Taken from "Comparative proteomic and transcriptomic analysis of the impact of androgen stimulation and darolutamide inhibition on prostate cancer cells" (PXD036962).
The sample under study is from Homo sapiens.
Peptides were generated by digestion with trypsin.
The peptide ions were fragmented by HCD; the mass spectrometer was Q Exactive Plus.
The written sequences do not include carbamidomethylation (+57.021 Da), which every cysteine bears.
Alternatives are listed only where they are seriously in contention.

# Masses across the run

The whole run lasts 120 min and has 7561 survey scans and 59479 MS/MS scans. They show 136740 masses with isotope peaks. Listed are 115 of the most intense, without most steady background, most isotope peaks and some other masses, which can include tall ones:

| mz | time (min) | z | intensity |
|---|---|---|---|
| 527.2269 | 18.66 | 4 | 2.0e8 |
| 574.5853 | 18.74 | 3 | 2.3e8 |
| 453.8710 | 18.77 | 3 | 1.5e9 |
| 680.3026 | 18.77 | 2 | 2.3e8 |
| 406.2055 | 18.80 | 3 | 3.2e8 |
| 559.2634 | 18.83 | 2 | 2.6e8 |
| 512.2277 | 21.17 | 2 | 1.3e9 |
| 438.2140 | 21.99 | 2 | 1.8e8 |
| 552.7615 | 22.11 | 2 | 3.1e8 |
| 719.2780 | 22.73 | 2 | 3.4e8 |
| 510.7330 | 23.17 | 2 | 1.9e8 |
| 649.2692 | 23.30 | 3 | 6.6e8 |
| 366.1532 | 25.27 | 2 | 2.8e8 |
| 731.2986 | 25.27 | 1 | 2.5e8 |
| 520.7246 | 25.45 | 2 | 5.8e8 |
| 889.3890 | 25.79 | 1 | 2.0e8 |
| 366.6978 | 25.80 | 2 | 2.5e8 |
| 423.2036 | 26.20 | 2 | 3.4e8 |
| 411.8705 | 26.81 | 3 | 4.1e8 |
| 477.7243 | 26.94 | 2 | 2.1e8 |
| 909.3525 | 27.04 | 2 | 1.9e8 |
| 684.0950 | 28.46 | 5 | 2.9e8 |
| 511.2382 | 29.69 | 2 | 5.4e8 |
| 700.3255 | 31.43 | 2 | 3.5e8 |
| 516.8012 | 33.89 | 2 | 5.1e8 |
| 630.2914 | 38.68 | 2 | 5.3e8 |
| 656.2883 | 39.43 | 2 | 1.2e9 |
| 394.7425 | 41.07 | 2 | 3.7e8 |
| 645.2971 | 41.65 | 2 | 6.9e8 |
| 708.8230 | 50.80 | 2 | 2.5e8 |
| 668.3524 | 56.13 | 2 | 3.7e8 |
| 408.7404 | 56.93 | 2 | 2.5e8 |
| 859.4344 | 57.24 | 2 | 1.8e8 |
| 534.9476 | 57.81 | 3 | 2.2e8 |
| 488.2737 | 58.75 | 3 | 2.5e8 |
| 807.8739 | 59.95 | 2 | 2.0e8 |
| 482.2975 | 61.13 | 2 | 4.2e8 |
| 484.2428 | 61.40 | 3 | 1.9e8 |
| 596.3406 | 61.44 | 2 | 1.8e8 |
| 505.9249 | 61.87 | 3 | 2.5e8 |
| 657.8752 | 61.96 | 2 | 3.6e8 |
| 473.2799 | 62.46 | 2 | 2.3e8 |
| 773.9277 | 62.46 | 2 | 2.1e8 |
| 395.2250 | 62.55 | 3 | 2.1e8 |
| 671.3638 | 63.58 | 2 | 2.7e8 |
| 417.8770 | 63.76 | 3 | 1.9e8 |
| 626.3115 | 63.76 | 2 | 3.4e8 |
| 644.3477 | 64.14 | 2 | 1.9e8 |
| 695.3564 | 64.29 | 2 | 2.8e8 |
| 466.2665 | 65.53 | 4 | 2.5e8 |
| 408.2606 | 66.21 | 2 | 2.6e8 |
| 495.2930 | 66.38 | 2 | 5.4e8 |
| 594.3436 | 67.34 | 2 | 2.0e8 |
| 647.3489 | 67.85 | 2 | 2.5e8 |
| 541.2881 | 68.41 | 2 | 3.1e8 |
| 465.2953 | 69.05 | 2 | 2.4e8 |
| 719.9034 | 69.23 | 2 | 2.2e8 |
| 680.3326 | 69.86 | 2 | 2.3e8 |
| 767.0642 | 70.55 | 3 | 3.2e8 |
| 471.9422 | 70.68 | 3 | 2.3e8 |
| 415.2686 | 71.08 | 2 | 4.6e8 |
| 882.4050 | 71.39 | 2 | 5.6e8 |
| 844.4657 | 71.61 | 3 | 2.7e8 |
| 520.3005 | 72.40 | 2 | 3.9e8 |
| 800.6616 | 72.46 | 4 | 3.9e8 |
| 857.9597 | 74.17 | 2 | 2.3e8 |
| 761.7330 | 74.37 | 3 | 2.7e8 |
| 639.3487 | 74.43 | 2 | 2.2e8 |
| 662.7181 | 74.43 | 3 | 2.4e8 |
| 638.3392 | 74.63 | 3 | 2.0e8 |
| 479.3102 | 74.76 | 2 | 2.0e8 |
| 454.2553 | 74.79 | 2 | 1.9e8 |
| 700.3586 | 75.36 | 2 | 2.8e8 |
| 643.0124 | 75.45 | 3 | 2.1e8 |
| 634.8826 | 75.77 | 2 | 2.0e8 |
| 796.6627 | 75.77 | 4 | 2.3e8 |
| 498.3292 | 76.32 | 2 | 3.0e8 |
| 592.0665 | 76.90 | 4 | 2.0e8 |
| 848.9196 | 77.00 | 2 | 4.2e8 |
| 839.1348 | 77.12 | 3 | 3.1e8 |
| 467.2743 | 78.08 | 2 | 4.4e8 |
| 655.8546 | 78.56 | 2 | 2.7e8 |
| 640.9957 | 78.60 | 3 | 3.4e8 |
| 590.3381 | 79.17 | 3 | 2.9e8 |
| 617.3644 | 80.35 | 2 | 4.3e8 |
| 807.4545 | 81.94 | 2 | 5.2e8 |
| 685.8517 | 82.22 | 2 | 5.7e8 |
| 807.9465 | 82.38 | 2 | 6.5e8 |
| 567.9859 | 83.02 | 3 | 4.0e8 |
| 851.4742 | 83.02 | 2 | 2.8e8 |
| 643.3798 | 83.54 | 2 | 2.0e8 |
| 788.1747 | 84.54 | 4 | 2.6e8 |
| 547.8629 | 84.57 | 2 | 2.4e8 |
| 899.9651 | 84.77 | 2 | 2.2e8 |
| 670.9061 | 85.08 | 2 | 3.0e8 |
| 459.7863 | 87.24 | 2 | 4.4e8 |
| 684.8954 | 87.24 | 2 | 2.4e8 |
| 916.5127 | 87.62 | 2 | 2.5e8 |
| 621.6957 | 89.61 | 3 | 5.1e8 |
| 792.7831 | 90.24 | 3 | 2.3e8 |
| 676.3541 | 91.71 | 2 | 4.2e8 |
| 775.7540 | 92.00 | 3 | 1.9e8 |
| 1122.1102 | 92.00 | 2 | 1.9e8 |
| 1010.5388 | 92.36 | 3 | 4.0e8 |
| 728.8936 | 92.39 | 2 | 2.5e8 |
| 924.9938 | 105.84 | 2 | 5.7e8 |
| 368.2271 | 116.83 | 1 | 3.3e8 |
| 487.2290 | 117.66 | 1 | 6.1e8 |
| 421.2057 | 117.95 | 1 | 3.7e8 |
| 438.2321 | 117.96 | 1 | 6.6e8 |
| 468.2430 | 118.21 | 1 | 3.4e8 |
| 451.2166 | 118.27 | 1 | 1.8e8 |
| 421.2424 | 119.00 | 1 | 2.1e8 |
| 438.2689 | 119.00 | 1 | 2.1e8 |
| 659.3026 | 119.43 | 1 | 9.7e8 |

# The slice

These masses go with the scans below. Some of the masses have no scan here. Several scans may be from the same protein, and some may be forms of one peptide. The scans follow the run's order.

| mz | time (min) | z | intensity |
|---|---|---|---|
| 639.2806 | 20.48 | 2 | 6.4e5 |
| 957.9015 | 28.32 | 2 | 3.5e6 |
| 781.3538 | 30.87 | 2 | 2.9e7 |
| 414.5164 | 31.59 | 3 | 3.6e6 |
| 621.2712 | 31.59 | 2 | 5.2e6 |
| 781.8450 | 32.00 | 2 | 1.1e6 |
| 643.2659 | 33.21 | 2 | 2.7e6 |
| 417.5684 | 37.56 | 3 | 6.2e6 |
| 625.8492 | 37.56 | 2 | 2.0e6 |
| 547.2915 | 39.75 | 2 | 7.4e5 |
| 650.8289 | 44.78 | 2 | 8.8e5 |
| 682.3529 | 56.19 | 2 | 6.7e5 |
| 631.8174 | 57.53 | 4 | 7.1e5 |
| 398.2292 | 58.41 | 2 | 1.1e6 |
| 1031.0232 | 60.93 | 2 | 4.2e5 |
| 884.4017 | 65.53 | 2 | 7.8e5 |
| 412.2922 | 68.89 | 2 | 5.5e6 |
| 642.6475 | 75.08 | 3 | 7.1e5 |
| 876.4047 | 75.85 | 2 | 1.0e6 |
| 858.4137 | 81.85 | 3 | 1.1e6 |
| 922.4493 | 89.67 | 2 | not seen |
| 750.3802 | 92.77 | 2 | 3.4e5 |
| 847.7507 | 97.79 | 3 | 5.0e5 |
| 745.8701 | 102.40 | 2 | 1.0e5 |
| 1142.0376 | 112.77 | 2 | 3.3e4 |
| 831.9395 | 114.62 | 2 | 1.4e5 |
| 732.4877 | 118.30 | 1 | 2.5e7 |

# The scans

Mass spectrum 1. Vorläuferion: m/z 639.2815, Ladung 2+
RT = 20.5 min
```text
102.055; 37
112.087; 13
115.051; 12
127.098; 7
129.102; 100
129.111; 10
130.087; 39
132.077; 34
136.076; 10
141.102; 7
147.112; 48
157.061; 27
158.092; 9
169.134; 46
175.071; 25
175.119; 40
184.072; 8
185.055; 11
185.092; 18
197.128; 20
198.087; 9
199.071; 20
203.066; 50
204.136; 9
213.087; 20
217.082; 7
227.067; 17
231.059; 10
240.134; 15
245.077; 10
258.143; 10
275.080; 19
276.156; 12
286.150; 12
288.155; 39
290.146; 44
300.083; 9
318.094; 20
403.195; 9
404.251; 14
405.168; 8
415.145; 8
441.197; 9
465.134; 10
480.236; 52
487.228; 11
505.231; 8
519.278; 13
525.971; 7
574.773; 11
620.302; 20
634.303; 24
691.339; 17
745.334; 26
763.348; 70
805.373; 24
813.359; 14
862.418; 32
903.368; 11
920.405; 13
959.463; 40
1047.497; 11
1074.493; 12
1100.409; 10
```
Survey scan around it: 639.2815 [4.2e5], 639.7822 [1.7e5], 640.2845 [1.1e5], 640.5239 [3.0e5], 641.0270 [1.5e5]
Call: EDLDNASKDDR (confident, 99%)
Source protein: Tensin-3 (TNS3, Q68CZ2)
Fragment ions: 102.055: a1, 112.087: imm(R-NH3), 158.092: y1-NH3, 175.119: y1, 217.082: a2, 227.067: b2-H2O, 245.077: b2, 290.146: y2, 403.195: y7^2+, 405.168: y3, 620.302: y5, 691.339: y6, 805.373: y7, 920.405: y8
Further peaks fit a co-eluting peptide: SDDPVEDDKEK (2+, m/z 638.78): 147.112: y1, 203.066: b2, 276.156: y2, 318.094: b3, 404.251: y3, 415.145: b4, 519.278: y4, 634.303: y5, 763.348: y6, 862.418: y7, 959.463: y8, 1074.493: y9

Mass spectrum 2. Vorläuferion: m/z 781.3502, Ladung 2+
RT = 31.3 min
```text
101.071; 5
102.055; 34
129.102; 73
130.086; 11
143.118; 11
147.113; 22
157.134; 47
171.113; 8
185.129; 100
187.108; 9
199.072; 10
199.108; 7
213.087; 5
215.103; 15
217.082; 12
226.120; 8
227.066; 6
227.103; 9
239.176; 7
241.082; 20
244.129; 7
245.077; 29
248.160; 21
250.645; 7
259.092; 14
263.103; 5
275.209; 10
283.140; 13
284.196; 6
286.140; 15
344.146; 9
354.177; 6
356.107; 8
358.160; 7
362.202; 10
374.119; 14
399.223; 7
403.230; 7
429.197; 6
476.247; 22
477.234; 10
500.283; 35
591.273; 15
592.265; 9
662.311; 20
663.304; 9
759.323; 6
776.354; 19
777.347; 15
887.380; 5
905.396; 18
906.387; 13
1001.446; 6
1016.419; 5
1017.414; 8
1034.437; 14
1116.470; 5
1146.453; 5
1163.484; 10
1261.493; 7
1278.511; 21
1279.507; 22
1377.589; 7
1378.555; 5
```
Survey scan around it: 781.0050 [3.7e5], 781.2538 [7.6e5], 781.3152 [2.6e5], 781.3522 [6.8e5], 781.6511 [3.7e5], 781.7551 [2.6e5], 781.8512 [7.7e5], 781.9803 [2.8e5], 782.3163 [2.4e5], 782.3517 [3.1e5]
Call: LAVDEEENADNNTK (confident, 99%)
Source protein: Transferrin receptor protein 1 (TFRC, P02786)
Fragment ions: 102.055: imm(E), 129.102: y1-H2O, 130.086: y1-NH3, 143.118: int(AV-CO), 147.113: y1, 157.134: a2, 171.113: int(AV), 185.129: b2, 187.108: int(VD-CO), 215.103: int(VD), 217.082: int(DE-CO), 227.066: int(DE-H2O), 241.082: int(EE-H2O), 245.077: int(DE), 248.160: y2, 259.092: int(EE), 284.196: b3, 286.140: int(AVD), 344.146: int(VDE), 356.107: int(DEE-H2O), 362.202: y3, 374.119: int(DEE), 399.223: b4, 476.247: y4, 591.273: y5, 662.311: y6, 759.323: y7-NH3, 776.354: y7, 887.380: y8-H2O, 905.396: y8, 1016.419: y9-H2O, 1017.414: y9-NH3, 1034.437: y9, 1146.453: y10-NH3, 1163.484: y10, 1261.493: y11-NH3, 1278.511: y11, 1279.507: y11 isotope, 1377.589: y12

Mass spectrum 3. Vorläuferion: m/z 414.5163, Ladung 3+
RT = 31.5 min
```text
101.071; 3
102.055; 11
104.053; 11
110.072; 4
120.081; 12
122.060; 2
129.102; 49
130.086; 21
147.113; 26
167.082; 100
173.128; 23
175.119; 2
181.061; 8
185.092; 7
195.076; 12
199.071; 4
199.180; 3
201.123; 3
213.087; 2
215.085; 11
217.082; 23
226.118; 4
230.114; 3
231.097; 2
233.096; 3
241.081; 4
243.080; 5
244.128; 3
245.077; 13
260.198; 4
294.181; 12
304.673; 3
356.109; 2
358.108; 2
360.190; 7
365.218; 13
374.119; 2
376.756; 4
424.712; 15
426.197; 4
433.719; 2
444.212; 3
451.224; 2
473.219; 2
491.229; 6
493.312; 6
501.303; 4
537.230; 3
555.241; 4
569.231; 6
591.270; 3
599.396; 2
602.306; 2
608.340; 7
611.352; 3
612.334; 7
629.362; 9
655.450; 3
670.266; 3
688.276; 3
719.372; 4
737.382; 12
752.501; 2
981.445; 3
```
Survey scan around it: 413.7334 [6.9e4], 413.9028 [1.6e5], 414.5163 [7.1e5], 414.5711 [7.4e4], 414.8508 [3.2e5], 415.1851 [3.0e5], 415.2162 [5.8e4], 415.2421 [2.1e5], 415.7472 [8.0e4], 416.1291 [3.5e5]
Call: EMDEEDKAFK (confident, 99%)
Source protein: Translation machinery-associated protein 7 (TMA7, Q9Y2S6)
Fragment ions: 102.055: a1, 104.053: imm(M), 120.081: imm(F), 129.102: y1-H2O, 130.086: y1-NH3, 147.113: y1, 233.096: a2, 243.080: b2-H2O, 294.181: y2, 304.673: y5^2+, 356.109: int(DEE-H2O), 358.108: b3-H2O, 360.190: y6-H2O^2+, 365.218: y3, 374.119: int(DEE), 424.712: y7-H2O^2+, 433.719: y7^2+, 444.212: int(EDKA), 491.229: y8^2+, 493.312: y4, 608.340: y5, 719.372: y6-H2O, 737.382: y6, 981.445: y8

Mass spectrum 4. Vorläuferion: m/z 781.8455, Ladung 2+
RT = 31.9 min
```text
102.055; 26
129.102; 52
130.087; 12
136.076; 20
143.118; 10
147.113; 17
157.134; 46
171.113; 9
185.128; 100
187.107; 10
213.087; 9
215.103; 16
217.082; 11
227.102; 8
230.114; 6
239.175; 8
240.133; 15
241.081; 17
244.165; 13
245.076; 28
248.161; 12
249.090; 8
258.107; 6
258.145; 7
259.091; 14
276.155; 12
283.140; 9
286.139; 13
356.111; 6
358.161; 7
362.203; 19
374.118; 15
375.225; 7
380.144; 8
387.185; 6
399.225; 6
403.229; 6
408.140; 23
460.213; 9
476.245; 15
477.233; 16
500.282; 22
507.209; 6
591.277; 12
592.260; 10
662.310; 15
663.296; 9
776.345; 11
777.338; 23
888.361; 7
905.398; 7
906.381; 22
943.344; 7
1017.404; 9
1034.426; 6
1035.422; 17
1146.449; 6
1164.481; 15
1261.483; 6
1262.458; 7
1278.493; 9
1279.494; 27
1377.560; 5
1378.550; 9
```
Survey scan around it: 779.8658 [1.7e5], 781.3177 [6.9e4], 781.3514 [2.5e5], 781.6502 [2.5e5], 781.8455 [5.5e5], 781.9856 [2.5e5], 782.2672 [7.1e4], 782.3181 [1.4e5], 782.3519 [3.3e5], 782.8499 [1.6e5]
Call: LAVDEEENADN(+0.98)NTK (tentative, 50%); else LAVDEEEN(+0.98)ADNNTK (tentative, 45%)
Source protein: Transferrin receptor protein 1 (TFRC, P02786)
Fragment ions (best match): 102.055: imm(E), 129.102: y1-H2O, 130.087: y1-NH3, 143.118: int(AV-CO), 147.113: y1, 157.134: a2, 171.113: int(AV), 185.128: b2, 187.107: int(VD-CO), 215.103: int(VD), 217.082: int(DE-CO), 241.081: int(EE-H2O), 245.076: int(DE), 248.161: y2, 259.091: int(EE), 286.139: int(AVD), 356.111: int(DEE-H2O), 362.203: y3, 374.118: int(DEE), 399.225: b4, 477.233: y4, 592.260: y5, 663.296: y6, 777.338: y7, 888.361: y8-H2O, 906.381: y8, 1017.404: y9-H2O, 1035.422: y9, 1146.449: y10-H2O, 1261.483: y11-H2O, 1262.458: y11-NH3, 1279.494: y11, 1378.550: y12

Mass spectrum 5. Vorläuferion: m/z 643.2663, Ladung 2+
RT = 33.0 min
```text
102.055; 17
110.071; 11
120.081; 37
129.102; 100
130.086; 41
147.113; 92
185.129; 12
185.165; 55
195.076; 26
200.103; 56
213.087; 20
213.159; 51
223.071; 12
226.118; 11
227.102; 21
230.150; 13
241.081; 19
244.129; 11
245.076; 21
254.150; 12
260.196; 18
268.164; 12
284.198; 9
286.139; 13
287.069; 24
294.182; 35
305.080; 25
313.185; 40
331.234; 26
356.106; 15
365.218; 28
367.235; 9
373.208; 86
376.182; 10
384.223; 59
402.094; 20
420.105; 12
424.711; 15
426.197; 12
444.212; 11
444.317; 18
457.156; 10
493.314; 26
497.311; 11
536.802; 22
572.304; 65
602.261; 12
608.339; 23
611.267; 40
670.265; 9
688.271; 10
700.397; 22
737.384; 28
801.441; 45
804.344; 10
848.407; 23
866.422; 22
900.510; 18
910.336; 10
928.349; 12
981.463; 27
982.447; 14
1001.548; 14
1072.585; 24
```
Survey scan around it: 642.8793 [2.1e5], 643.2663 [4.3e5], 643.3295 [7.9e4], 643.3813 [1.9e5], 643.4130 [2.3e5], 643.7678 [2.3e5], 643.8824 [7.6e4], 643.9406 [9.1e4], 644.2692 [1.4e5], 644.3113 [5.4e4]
Relative to scan 3, this peptide measures about 43.99 Da heavier. Recurring here: scan 3's y1, y2, y3, y4, y5, y6 and y8.
Call: (+27.99)-EM(+15.99)DEEDKAFK (fairly confident, 85%); else something else (doubtful, 15%)
Source protein: Translation machinery-associated protein 7 (TMA7, Q9Y2S6)
Fragment ions: 102.055: imm(E), 120.081: imm(F), 129.102: y1-H2O, 130.086: y1-NH3, 147.113: y1, 241.081: b2-CH4SO, 287.069: b2-H2O, 294.182: y2, 305.080: b2, 356.106: b3-CH4SO, 365.218: y3, 402.094: b3-H2O, 420.105: b3, 424.711: y7-H2O^2+, 444.212: int(EDKA), 493.314: y4, 608.339: y5, 611.267: precursor-CH4SO^2+, 737.384: y6, 848.407: y7-H2O, 866.422: y7, 928.349: b8-CH4SO, 981.463: y8

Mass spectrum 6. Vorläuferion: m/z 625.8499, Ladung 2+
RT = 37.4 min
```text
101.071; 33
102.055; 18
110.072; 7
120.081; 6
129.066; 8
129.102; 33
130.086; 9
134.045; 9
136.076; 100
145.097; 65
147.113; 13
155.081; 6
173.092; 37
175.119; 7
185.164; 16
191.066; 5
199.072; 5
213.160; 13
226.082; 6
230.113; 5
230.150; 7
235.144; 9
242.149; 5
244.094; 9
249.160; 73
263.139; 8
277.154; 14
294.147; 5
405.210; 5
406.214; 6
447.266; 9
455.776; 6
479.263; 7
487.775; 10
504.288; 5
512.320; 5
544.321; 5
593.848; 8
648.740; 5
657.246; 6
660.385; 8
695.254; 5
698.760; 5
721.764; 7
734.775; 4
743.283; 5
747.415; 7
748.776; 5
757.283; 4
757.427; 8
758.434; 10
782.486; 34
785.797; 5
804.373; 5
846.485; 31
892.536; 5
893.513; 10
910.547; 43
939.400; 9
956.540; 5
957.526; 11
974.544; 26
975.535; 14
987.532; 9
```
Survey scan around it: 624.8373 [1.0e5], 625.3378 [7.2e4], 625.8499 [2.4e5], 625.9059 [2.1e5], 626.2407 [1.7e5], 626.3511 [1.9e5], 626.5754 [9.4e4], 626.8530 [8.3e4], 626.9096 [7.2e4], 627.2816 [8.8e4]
Call: YLQSVRPLM(+15.99)K (confident, 99%)
Source protein: Carnitine O-palmitoyltransferase 1, liver isoform (CPT1A, P50416)
Fragment ions: 101.071: imm(Q), 129.102: y1-H2O, 130.086: y1-NH3, 136.076: imm(Y), 147.113: y1, 230.150: y2-CH4SO, 249.160: a2, 277.154: b2, 294.147: y2, 405.210: b3, 455.776: y8-CH4SO^2+, 479.263: y8-NH3^2+, 487.775: y8^2+, 504.288: y4, 512.320: y9-CH4SO^2+, 544.321: y9^2+, 593.848: precursor-CH4SO^2+, 660.385: y5, 747.415: b6, 782.486: y7-CH4SO, 846.485: y7, 910.547: y8-CH4SO, 956.540: y8-H2O, 957.526: y8-NH3, 974.544: y8

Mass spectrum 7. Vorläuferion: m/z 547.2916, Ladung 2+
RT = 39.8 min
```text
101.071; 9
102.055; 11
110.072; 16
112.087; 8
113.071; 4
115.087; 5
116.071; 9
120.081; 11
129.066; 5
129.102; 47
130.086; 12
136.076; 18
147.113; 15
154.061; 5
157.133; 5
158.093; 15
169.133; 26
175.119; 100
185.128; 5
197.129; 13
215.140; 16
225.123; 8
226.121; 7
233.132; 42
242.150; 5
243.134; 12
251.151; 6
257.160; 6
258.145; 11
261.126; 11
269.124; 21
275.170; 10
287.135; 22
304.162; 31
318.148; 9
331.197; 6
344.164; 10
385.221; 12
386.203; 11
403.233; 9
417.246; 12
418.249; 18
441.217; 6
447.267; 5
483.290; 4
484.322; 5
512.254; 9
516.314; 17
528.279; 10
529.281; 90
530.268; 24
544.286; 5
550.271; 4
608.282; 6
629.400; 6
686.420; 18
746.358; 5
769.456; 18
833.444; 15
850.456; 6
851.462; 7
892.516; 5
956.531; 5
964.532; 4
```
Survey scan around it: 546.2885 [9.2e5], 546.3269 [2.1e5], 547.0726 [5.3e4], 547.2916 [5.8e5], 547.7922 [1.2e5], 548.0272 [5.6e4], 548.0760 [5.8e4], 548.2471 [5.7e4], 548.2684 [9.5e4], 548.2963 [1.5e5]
Call: M(+15.99)IM(+15.99)GIIQQK (confident, 99%)
Source protein: Protein transport protein Sec24D (SEC24D, O94855)
Fragment ions: 101.071: imm(Q), 129.102: y1-H2O, 130.086: y1-NH3, 147.113: y1, 197.129: b2-CH4SO, 233.132: a2, 257.160: y2-H2O, 258.145: y2-NH3, 261.126: b2, 275.170: y2, 344.164: b3-CH4SO, 385.221: y3-H2O, 386.203: y3-NH3, 403.233: y3, 516.314: y4, 629.400: y5, 686.420: y6, 769.456: y7-CH4SO, 833.444: y7

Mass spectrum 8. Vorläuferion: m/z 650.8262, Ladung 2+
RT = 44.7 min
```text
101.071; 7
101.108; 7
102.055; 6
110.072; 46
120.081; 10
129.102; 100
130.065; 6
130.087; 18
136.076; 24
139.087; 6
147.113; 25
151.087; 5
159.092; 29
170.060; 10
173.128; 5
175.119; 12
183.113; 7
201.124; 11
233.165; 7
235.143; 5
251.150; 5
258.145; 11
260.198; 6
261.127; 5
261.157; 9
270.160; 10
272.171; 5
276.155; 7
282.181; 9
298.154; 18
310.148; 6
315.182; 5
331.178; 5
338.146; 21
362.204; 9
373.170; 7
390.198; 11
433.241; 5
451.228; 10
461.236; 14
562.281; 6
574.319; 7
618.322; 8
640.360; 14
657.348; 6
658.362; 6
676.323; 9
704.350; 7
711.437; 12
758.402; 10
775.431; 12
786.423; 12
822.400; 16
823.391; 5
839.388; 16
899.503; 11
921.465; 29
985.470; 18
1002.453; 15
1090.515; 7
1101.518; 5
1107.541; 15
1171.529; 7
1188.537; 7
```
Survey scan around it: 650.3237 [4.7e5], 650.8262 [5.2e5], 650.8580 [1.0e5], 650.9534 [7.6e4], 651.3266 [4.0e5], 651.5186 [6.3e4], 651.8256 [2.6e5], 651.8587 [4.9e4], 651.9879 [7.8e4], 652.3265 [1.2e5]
Call: KWYTM(+15.99)LANEK selected as M+1 (confident, 99%)
Source protein: SPRY domain-containing protein 4 (SPRYD4, Q8WW59)
Fragment ions: 101.108: a1, 102.055: imm(E), 129.102: y1-H2O, 130.087: y1-NH3, 136.076: imm(Y), 147.113: y1, 159.092: imm(W), 258.145: y2-H2O, 276.155: y2, 298.154: b2-NH3, 315.182: b2, 373.170: y3-NH3, 390.198: y3, 461.236: y4, 574.319: y5, 618.322: precursor-CH4SO^2+, 758.402: y7-CH4SO, 822.400: y7, 921.465: y8-CH4SO, 985.470: y8, 1107.541: y9-CH4SO

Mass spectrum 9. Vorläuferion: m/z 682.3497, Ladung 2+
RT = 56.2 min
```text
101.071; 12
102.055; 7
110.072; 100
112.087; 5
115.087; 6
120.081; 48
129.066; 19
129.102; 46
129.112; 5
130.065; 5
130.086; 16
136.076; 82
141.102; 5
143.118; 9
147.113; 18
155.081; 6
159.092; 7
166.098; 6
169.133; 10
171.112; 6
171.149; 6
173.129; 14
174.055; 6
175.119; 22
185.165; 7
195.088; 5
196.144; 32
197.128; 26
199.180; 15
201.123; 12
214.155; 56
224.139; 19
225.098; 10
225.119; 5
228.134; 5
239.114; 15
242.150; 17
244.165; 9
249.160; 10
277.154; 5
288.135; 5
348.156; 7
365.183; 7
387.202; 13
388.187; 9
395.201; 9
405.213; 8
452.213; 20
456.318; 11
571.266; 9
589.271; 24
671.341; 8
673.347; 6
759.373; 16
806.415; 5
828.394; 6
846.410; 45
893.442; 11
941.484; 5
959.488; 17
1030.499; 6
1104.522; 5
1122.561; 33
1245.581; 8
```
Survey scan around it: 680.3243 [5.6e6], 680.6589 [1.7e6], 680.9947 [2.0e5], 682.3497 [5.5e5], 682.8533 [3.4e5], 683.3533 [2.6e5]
Call: QIYLSGLHSW(+31.99)K (fairly confident, 90%)
Source protein: Carnitine O-palmitoyltransferase 1, liver isoform (CPT1A, P50416)
Fragment ions: 101.071: a1, 110.072: imm(H), 129.102: y1-H2O, 130.086: y1-NH3, 136.076: imm(Y), 143.118: int(GL-CO), 147.113: y1, 159.092: imm(W), 171.112: int(GL), 173.129: int(LS-CO), 201.123: int(LS), 214.155: a2, 224.139: b2-H2O, 225.098: int(HS), 242.150: b2, 249.160: int(IY-CO), 277.154: int(IY), 348.156: y2-NH3, 365.183: y2, 387.202: b3-H2O, 388.187: b3-NH3, 395.201: int(SGLH), 405.213: b3, 452.213: y3, 571.266: y4-H2O, 589.271: y4, 673.347: precursor-H2O^2+, 759.373: y6, 828.394: y7-H2O, 846.410: y7, 941.484: y8-H2O, 959.488: y8, 1122.561: y9

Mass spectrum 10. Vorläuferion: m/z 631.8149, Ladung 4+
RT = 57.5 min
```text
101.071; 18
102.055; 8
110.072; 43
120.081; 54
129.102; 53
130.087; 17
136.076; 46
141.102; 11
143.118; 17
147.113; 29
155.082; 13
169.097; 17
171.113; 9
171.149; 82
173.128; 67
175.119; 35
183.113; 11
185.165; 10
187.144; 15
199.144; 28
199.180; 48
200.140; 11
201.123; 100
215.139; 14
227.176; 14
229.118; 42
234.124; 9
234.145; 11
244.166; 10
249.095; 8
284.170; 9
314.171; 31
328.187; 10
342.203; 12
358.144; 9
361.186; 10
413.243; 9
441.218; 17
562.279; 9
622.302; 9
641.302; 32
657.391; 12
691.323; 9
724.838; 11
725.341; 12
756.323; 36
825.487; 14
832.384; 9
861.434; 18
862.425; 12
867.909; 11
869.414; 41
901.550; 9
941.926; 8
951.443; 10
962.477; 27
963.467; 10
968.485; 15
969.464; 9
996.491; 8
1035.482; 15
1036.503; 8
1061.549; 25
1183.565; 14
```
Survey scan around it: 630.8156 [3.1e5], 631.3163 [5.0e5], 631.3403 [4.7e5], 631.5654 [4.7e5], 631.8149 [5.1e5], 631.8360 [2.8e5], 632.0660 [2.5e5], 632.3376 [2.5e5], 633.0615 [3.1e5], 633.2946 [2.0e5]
Call: VVDLLTM(+15.99)ASQHQNTVLDAEHER selected as M+2 (confident, 99%)
Source protein: E3 ubiquitin-protein ligase UBR3 (UBR3, Q6ZT12)
Fragment ions: 101.071: imm(Q), 102.055: imm(E), 110.072: imm(H), 171.149: a2, 175.119: y1, 199.144: b2, 314.171: b3, 328.187: int(VDL), 342.203: int(DLL), 441.218: y3, 641.302: y5, 724.838: y12^2+, 725.341: y12^2+ isotope, 756.323: y6, 832.384: y14^2+, 867.909: y15^2+, 869.414: y7, 951.443: y8-NH3, 968.485: y8, 1183.565: y10

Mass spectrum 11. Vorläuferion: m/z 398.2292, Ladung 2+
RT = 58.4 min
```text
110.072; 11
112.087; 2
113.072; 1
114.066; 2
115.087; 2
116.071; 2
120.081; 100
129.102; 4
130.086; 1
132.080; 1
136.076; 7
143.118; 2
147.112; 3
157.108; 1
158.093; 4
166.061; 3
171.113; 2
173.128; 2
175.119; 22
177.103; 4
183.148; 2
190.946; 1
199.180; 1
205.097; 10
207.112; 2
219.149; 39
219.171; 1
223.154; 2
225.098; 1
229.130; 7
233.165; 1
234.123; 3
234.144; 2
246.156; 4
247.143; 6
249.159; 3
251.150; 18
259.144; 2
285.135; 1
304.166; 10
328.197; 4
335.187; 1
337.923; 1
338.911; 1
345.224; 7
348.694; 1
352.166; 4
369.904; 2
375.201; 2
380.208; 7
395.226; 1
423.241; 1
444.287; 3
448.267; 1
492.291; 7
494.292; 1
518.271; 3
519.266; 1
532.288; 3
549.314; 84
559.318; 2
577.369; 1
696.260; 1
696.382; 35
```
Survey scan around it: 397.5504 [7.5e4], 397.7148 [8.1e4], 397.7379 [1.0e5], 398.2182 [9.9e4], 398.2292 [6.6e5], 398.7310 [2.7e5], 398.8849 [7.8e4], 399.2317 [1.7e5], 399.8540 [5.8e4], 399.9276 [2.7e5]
Call: VFGFVAR (confident, 99%)
Source protein: Tensin-3 (TNS3, Q68CZ2)
Fragment ions: 112.087: imm(R-NH3), 120.081: imm(F), 143.118: int(VA-CO), 157.108: y1-H2O, 158.093: y1-NH3, 171.113: int(VA), 175.119: y1, 177.103: int(FG-CO), 205.097: int(FG), 219.149: a2, 246.156: y2, 247.143: b2, 304.166: b3, 328.197: y3-NH3, 345.224: y3, 348.694: y6^2+, 352.166: int(FGF), 375.201: int(GFVA), 492.291: y4, 532.288: b5-H2O, 549.314: y5, 696.382: y6

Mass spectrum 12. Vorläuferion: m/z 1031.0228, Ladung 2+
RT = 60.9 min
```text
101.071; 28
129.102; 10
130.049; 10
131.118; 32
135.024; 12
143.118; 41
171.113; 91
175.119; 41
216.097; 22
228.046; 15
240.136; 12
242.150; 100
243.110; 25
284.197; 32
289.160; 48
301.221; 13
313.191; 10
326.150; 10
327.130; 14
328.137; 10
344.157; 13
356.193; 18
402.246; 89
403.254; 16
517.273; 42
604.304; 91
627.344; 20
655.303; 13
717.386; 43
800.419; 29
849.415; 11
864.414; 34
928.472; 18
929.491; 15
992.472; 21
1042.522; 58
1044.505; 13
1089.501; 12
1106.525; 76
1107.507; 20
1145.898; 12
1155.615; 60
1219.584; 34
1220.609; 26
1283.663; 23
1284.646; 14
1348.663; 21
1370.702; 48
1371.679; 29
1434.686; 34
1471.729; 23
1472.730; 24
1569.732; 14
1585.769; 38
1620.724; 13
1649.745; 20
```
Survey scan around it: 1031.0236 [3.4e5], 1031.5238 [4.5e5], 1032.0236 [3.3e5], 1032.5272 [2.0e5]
Call: AVLQNTSQINQM(+15.99)LSDLNR (confident, 99%)
Source protein: DNA-binding protein RFX2 (RFX2, P48378) (or a close relative)
Fragment ions: 101.071: imm(Q), 143.118: a2, 171.113: b2, 175.119: y1, 216.097: int(NT), 242.150: int(LQ), 243.110: int(QN), 284.197: b3, 289.160: y2, 344.157: int(QNT), 356.193: int(LQN), 402.246: y3, 517.273: y4, 604.304: y5, 627.344: b6, 717.386: y6, 800.419: y7-CH4SO, 864.414: y7, 992.472: y8, 1042.522: y9-CH4SO, 1089.501: y9-NH3, 1106.525: y9, 1155.615: y10-CH4SO, 1283.663: y11-CH4SO, 1370.702: y12-CH4SO, 1434.686: y12

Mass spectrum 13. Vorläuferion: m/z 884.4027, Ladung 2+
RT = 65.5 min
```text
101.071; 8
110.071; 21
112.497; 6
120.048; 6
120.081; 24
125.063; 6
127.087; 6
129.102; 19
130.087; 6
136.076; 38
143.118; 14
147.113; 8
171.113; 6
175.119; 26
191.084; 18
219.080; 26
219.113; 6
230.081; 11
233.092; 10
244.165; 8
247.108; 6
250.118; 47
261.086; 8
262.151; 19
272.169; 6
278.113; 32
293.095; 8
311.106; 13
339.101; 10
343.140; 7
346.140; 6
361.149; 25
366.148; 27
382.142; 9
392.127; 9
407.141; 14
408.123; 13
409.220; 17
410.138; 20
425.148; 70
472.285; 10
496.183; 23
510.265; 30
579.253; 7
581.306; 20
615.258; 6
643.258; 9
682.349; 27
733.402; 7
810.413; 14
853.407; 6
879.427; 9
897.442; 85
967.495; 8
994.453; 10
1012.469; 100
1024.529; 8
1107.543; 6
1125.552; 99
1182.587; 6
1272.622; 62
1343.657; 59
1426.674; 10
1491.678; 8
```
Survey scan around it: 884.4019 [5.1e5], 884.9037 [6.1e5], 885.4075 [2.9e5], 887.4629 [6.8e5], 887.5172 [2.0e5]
Call: NYM(+15.99)AFLDSQTATFSR (confident, 99%)
Source protein: Elongator complex protein 1 (ELP1, O95163)
Fragment ions: 101.071: imm(Q), 120.081: imm(F), 136.076: imm(Y), 175.119: y1, 191.084: int(M(+15.99)A-CO), 219.080: int(M(+15.99)A), 219.113: int(AF), 250.118: a2, 261.086: b2-NH3, 262.151: y2, 278.113: b2, 311.106: int(YM(+15.99)), 361.149: b3-CH4SO, 366.148: int(M(+15.99)AF), 382.142: int(YM(+15.99)A), 407.141: b3-H2O, 408.123: b3-NH3, 409.220: y3, 425.148: b3, 496.183: b4, 510.265: y4, 579.253: b5-CH4SO, 581.306: y5, 615.258: a5, 643.258: b5, 682.349: y6, 810.413: y7, 879.427: y8-H2O, 897.442: y8, 994.453: y9-H2O, 1012.469: y9, 1107.543: y10-H2O, 1125.552: y10, 1272.622: y11, 1343.657: y12

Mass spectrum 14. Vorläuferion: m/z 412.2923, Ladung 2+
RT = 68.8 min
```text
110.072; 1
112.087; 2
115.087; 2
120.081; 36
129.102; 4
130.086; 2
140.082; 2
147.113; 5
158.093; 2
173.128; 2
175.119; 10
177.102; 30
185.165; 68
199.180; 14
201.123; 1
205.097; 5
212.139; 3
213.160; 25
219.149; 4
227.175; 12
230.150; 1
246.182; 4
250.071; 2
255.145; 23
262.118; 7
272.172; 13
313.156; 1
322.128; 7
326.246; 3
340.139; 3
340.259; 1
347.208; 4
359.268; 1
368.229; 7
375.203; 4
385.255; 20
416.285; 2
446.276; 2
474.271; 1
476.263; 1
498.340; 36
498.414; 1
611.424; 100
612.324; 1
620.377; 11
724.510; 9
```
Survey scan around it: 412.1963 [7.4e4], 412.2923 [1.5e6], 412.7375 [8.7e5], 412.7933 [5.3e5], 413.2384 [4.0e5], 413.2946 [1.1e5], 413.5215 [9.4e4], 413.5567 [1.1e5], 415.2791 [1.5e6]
Call: VILILPR (leaning, 80%); else VLLLLPR (doubtful, 15%)
Source protein: Acyl-coenzyme A synthetase ACSM3, mitochondrial (ACSM3, Q53FZ2) (or a close relative)
Fragment ions (best match): 112.087: imm(R-NH3), 158.093: y1-NH3, 175.119: y1, 185.165: a2, 199.180: int(IL-CO), 213.160: b2, 227.175: int(IL), 255.145: y2-NH3, 272.172: y2, 326.246: b3, 340.259: int(ILI), 368.229: y3-NH3, 385.255: y3, 498.340: y4, 611.424: y5, 724.510: y6
Further peaks fit a co-eluting peptide: GFGFGLVK (2+, m/z 412.74): 147.113: y1, 205.097: b2, 246.182: y2, 262.118: b3, 359.268: y3, 416.285: y4, 620.377: y6

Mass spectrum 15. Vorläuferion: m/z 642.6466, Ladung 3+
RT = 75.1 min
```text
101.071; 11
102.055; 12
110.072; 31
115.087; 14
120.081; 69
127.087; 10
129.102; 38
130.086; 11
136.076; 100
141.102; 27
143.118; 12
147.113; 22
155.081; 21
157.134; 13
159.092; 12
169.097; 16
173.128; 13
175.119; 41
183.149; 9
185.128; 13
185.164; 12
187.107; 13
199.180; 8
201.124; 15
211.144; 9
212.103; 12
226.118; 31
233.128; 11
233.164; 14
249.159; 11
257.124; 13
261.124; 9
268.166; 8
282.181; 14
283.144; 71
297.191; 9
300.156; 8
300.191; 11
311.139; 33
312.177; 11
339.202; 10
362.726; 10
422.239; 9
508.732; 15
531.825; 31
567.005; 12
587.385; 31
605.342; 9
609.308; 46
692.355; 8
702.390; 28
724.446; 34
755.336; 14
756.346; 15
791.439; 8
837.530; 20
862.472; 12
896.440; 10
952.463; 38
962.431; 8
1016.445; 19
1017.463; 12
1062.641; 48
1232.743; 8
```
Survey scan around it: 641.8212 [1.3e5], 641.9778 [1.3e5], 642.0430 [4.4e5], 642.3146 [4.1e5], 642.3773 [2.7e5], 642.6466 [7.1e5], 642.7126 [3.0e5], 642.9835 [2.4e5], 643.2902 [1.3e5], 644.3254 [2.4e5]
Call: YFLSVLADPYM(+15.99)PAEHR selected as M+1 (leaning, 65%); else something else (doubtful, 35%)
Source protein: Regulatory-associated protein of mTOR (RPTOR, Q8N122), if the peptide is right
Fragment ions: 102.055: imm(E), 110.072: imm(H), 120.081: imm(F), 136.076: imm(Y), 175.119: y1, 282.181: int(LSV-H2O), 283.144: a2, 300.156: int(LAD), 300.191: int(LSV), 311.139: b2, 312.177: y2, 508.732: y8^2+, 609.308: y5, 756.346: y6, 952.463: y8-CH4SO, 1016.445: y8

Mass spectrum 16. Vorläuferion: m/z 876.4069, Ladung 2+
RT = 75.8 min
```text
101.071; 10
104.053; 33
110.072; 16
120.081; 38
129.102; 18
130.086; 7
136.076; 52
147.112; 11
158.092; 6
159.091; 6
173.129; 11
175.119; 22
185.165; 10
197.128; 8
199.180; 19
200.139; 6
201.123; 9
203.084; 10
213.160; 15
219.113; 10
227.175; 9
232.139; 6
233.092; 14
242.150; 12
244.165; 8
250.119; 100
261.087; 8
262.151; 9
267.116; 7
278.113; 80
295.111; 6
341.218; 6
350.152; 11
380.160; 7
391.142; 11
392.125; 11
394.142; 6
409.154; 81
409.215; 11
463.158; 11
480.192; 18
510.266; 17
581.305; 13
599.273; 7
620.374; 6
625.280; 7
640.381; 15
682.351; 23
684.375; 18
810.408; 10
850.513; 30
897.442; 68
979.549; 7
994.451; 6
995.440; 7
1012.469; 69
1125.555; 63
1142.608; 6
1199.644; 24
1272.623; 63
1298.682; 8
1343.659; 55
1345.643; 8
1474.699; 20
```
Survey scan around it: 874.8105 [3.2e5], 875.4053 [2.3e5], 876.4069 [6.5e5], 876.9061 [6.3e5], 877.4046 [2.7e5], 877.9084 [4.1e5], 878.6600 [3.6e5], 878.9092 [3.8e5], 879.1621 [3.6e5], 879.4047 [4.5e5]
Against scan 13, this peptide measures about 15.99 Da lighter. Shared peaks include that scan's y5, y6, y7, y8, y9, y10, y11 and y12. Moved by the same mass: scan 13's b3 to 409.154, b4 to 480.192.
Call: NYMAFLDSQTATFSR (confident, 99%)
Source protein: Elongator complex protein 1 (ELP1, O95163)
Fragment ions: 101.071: imm(Q), 104.053: imm(M), 120.081: imm(F), 136.076: imm(Y), 158.092: y1-NH3, 175.119: y1, 203.084: int(MA), 219.113: int(AF), 250.119: a2, 261.087: b2-NH3, 262.151: y2, 267.116: int(YM-CO), 278.113: b2, 295.111: int(YM), 350.152: int(MAF), 391.142: b3-H2O, 392.125: b3-NH3, 409.154: b3, 409.215: y3, 480.192: b4, 510.266: y4, 581.305: y5, 682.351: y6, 810.408: y7, 897.442: y8, 994.451: y9-H2O, 995.440: y9-NH3, 1012.469: y9, 1125.555: y10, 1272.623: y11, 1343.659: y12, 1474.699: y13

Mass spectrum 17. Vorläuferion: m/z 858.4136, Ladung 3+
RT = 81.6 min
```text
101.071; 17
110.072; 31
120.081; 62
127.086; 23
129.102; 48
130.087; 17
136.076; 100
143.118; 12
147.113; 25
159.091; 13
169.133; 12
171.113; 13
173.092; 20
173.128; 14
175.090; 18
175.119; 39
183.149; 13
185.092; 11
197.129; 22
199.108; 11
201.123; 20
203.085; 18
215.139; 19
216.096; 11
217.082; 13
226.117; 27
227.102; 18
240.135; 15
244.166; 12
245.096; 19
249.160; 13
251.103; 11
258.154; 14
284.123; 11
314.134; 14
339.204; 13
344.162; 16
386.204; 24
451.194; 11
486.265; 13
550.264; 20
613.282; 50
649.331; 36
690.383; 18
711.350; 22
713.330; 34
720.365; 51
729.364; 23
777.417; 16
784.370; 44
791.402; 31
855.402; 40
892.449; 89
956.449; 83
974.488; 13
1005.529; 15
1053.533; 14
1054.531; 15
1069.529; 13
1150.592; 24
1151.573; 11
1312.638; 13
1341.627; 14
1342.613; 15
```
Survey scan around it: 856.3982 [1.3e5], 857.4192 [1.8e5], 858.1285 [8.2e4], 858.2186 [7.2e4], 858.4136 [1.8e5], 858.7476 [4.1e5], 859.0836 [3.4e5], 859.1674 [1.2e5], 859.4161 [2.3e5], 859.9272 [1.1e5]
Call: EKQPM(+15.99)VPESLADYITAAYVEM(+15.99)R (confident, 99%)
Source protein: DNA replication licensing factor MCM7 (MCM7, P33993)
Fragment ions: 101.071: imm(Q), 136.076: imm(Y), 175.119: y1, 185.092: b3-NH3^2+, 240.135: b2-H2O, 258.154: y2-CH4SO, 314.134: int(PES), 344.162: int(PM(+15.99)V), 386.204: b3, 451.194: y3, 486.265: y4-CH4SO, 550.264: y4, 613.282: int(PESLAD), 649.331: y5-CH4SO, 711.350: b6-H2O, 713.330: y5, 720.365: y6-CH4SO, 729.364: b6, 784.370: y6, 791.402: y7-CH4SO, 855.402: y7, 892.449: y8-CH4SO, 956.449: y8, 1005.529: y9-CH4SO, 1069.529: y9, 1341.627: b12

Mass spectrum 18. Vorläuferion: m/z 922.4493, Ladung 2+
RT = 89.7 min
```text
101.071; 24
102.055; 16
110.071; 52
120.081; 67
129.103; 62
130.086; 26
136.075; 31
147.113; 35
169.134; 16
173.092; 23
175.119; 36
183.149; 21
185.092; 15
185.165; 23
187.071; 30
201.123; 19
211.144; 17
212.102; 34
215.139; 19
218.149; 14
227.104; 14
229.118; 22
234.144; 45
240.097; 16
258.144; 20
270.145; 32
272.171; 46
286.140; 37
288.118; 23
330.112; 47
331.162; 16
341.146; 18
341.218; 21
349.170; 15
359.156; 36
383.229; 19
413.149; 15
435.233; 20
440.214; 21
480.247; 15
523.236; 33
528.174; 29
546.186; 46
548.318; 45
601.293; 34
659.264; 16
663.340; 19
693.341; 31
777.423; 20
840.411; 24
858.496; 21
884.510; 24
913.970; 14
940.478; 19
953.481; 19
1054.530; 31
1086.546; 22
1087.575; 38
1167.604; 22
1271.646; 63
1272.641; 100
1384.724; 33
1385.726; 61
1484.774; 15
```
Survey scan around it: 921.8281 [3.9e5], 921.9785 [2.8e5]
Call: EAM(+15.99)TDIITLFGLSSN(+0.98)SK (confident, 99%)
Source protein: Carnitine O-palmitoyltransferase 1, liver isoform (CPT1A, P50416)
Fragment ions: 102.055: a1, 120.081: imm(F), 129.103: y1-H2O, 130.086: y1-NH3, 147.113: y1, 173.092: a2, 234.144: y2, 258.144: int(GLS), 330.112: b3-H2O, 331.162: y3-H2O, 349.170: y3, 523.236: y5, 546.186: b5-H2O, 659.264: b6-H2O, 693.341: y7, 840.411: y8, 953.481: y9, 1054.530: y10, 1167.604: y11

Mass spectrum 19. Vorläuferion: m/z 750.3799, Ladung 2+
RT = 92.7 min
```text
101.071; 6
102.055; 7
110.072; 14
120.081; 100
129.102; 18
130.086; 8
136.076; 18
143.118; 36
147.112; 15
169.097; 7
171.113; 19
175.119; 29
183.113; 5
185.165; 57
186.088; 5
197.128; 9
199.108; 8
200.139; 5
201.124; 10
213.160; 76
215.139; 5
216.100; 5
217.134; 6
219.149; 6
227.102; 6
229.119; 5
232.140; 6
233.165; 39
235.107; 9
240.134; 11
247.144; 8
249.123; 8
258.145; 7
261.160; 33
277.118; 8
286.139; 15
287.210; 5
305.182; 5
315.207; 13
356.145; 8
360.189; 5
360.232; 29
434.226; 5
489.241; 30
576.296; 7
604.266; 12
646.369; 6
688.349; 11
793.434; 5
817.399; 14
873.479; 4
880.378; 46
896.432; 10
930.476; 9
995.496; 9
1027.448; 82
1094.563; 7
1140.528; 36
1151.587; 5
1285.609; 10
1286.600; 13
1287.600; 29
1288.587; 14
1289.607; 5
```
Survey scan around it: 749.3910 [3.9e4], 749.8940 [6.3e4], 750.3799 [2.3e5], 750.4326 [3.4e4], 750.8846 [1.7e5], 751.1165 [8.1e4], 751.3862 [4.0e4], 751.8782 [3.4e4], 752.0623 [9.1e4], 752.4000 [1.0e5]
Call: VLFLFEFDEQGR (confident, 99%)
Source protein: Elongator complex protein 1 (ELP1, O95163)
Fragment ions: 101.071: imm(Q), 102.055: imm(E), 120.081: imm(F), 175.119: y1, 185.165: a2, 186.088: int(QG), 213.160: b2, 232.140: y2, 233.165: int(LF-CO), 249.123: int(FE-CO), 261.160: int(LF), 277.118: int(FE), 360.232: b3, 489.241: y4, 604.266: y5, 880.378: y7, 1027.448: y8, 1140.528: y9, 1287.600: y10

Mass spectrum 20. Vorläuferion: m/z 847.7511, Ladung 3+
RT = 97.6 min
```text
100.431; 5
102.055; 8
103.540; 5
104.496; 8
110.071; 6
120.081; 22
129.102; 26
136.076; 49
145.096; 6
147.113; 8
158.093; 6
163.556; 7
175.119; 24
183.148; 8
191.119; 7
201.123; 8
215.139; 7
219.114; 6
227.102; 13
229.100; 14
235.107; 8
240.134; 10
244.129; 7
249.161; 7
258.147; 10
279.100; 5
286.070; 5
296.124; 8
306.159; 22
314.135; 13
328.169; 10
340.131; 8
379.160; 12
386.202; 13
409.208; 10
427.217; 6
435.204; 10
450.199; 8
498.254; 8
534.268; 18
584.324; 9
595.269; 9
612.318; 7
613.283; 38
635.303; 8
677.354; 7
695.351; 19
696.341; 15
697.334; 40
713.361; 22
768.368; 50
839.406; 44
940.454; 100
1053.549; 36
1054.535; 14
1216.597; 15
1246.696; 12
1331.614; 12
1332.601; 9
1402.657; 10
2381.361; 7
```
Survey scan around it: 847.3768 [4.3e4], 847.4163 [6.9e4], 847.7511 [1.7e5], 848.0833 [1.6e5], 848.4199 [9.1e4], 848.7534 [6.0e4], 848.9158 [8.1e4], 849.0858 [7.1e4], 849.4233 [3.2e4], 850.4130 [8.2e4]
Call: EKQPMVPESLADYITAAYVEMR (confident, 99%)
Source protein: DNA replication licensing factor MCM7 (MCM7, P33993)
Fragment ions: 102.055: a1, 136.076: imm(Y), 158.093: y1-NH3, 175.119: y1, 201.123: int(SL), 215.139: int(IT), 227.102: int(PE), 229.100: int(PM), 235.107: int(AY), 240.134: b2-H2O, 244.129: int(TAA), 258.147: b2, 296.124: int(PES-H2O), 306.159: y2, 314.135: int(PES), 328.169: int(PMV), 386.202: b3, 427.217: int(PESL), 435.204: y3, 498.254: int(PESLA), 534.268: y4, 613.283: int(PESLAD), 695.351: b6-H2O, 696.341: b6-NH3, 697.334: y5, 713.361: b6, 768.368: y6, 839.406: y7, 940.454: y8, 1053.549: y9, 1216.597: y10, 1331.614: y11, 1402.657: y12

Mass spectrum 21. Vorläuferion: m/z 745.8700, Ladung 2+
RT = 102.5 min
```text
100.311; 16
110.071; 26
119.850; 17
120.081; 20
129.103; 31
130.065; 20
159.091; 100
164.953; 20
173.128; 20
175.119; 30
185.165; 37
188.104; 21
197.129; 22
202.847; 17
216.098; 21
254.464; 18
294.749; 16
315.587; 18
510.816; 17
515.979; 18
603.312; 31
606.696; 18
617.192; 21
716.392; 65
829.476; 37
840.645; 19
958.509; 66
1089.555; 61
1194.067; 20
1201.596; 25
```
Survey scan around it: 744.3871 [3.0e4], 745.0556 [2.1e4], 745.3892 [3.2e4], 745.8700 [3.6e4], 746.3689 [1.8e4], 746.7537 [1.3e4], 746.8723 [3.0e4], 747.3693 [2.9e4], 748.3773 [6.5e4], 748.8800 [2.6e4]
Call: NTWMELLEEAVR (confident, 99%)
Source protein: Rho guanine nucleotide exchange factor 11 (ARHGEF11, O15085)
Fragment ions: 159.091: imm(W), 175.119: y1, 188.104: a2, 216.098: b2, 603.312: y5, 716.392: y6, 829.476: y7, 958.509: y8, 1089.555: y9

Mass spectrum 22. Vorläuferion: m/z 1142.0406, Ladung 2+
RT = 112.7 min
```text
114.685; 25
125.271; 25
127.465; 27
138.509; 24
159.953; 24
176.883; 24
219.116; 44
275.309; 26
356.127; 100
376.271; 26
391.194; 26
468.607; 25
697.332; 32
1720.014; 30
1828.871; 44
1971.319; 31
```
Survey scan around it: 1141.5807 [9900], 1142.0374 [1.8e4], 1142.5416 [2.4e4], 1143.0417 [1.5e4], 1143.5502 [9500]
Call: (-17.03)-QPM(+15.99)VPESLADYITAAYVEMR (tentative, 60%); else something else (tentative, 40%)
Source protein: DNA replication licensing factor MCM7 (MCM7, P33993), if the peptide is right
Fragment ions: 356.127: b3, 697.332: y5, 1828.871: y16

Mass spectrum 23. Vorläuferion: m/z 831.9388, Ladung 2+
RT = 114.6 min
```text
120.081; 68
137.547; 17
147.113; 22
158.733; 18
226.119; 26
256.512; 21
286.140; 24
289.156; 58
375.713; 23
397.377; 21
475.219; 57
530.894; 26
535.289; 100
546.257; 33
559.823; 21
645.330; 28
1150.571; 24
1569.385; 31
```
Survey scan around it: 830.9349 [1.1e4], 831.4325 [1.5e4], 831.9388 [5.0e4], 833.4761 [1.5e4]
Call: (+27.99)-LFADAVQELLPQYK (tentative, 40%); else something else (tentative, 60%)
Source protein: DNA replication licensing factor MCM7 (MCM7, P33993), if the peptide is right
Fragment ions: 120.081: imm(F), 147.113: y1, 226.119: int(PQ), 286.140: int(DAV), 289.156: b2, 475.219: b4, 535.289: y4, 546.257: b5, 645.330: b6

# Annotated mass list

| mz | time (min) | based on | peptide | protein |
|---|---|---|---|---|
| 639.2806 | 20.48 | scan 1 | EDLDNASKDDR | TNS3 |
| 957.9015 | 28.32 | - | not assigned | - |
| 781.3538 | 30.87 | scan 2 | LAVDEEENADNNTK | TFRC |
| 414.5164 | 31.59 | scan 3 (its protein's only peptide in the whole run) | EMDEEDKAFK | TMA7 (rests on one peptide) |
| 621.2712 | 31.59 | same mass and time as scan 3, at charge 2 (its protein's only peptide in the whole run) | EMDEEDKAFK | TMA7 (rests on one peptide) |
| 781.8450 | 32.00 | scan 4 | LAVDEEENADN(+0.98)NTK (site uncertain) | TFRC |
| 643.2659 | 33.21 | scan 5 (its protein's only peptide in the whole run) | (+27.99)-EM(+15.99)DEEDKAFK | TMA7 (rests on one peptide) |
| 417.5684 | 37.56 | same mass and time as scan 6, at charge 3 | YLQSVRPLM(+15.99)K | CPT1A |
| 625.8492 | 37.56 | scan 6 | YLQSVRPLM(+15.99)K | CPT1A |
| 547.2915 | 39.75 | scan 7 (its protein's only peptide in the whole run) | M(+15.99)IM(+15.99)GIIQQK | SEC24D (rests on one peptide) |
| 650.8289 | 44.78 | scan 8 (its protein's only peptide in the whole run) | KWYTM(+15.99)LANEK selected as M+1 | SPRYD4 (rests on one peptide) |
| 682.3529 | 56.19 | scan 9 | QIYLSGLHSW(+31.99)K | CPT1A |
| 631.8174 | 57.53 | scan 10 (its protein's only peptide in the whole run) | VVDLLTM(+15.99)ASQHQNTVLDAEHER selected as M+2 | UBR3 (rests on one peptide) |
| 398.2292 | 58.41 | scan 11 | VFGFVAR | TNS3 |
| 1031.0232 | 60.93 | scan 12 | AVLQNTSQINQM(+15.99)LSDLNR | RFX2 (or a close relative) |
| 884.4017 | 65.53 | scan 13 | NYM(+15.99)AFLDSQTATFSR | ELP1 |
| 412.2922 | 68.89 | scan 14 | VILILPR (I or L uncertain) | ACSM3 (or a close relative) |
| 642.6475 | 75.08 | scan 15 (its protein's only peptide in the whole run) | YFLSVLADPYM(+15.99)PAEHR selected as M+1 (uncertain) | RPTOR, if the peptide is right (rests on one peptide) |
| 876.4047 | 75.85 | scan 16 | NYMAFLDSQTATFSR | ELP1 |
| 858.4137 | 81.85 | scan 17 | EKQPM(+15.99)VPESLADYITAAYVEM(+15.99)R | MCM7 |
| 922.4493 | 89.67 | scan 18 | EAM(+15.99)TDIITLFGLSSN(+0.98)SK | CPT1A |
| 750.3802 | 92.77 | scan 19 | VLFLFEFDEQGR | ELP1 |
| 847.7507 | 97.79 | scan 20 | EKQPMVPESLADYITAAYVEMR | MCM7 |
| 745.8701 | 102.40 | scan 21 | NTWMELLEEAVR | ARHGEF11 |
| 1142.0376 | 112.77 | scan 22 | (-17.03)-QPM(+15.99)VPESLADYITAAYVEMR (uncertain) | MCM7, if the peptide is right |
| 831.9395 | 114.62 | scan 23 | (+27.99)-LFADAVQELLPQYK (only a guess) | MCM7, if the peptide is right |
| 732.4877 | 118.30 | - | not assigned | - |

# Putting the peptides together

- Scans 1 and 11: 2 peptides of Tensin-3 (TNS3, Q68CZ2). These scans cover residues 277-287 and 1399-1405 of its 1445 residues.
- Scans 6, 9 and 18: 3 peptides of Carnitine O-palmitoyltransferase 1, liver isoform (CPT1A, P50416). These scans cover residues 30-40, 186-195 and 756-772 of its 773 residues.
- Scans 13, 16 and 19: 2 peptides of Elongator complex protein 1 (ELP1, O95163). These scans cover residues 1119-1133 and 1242-1253 of its 1332 residues.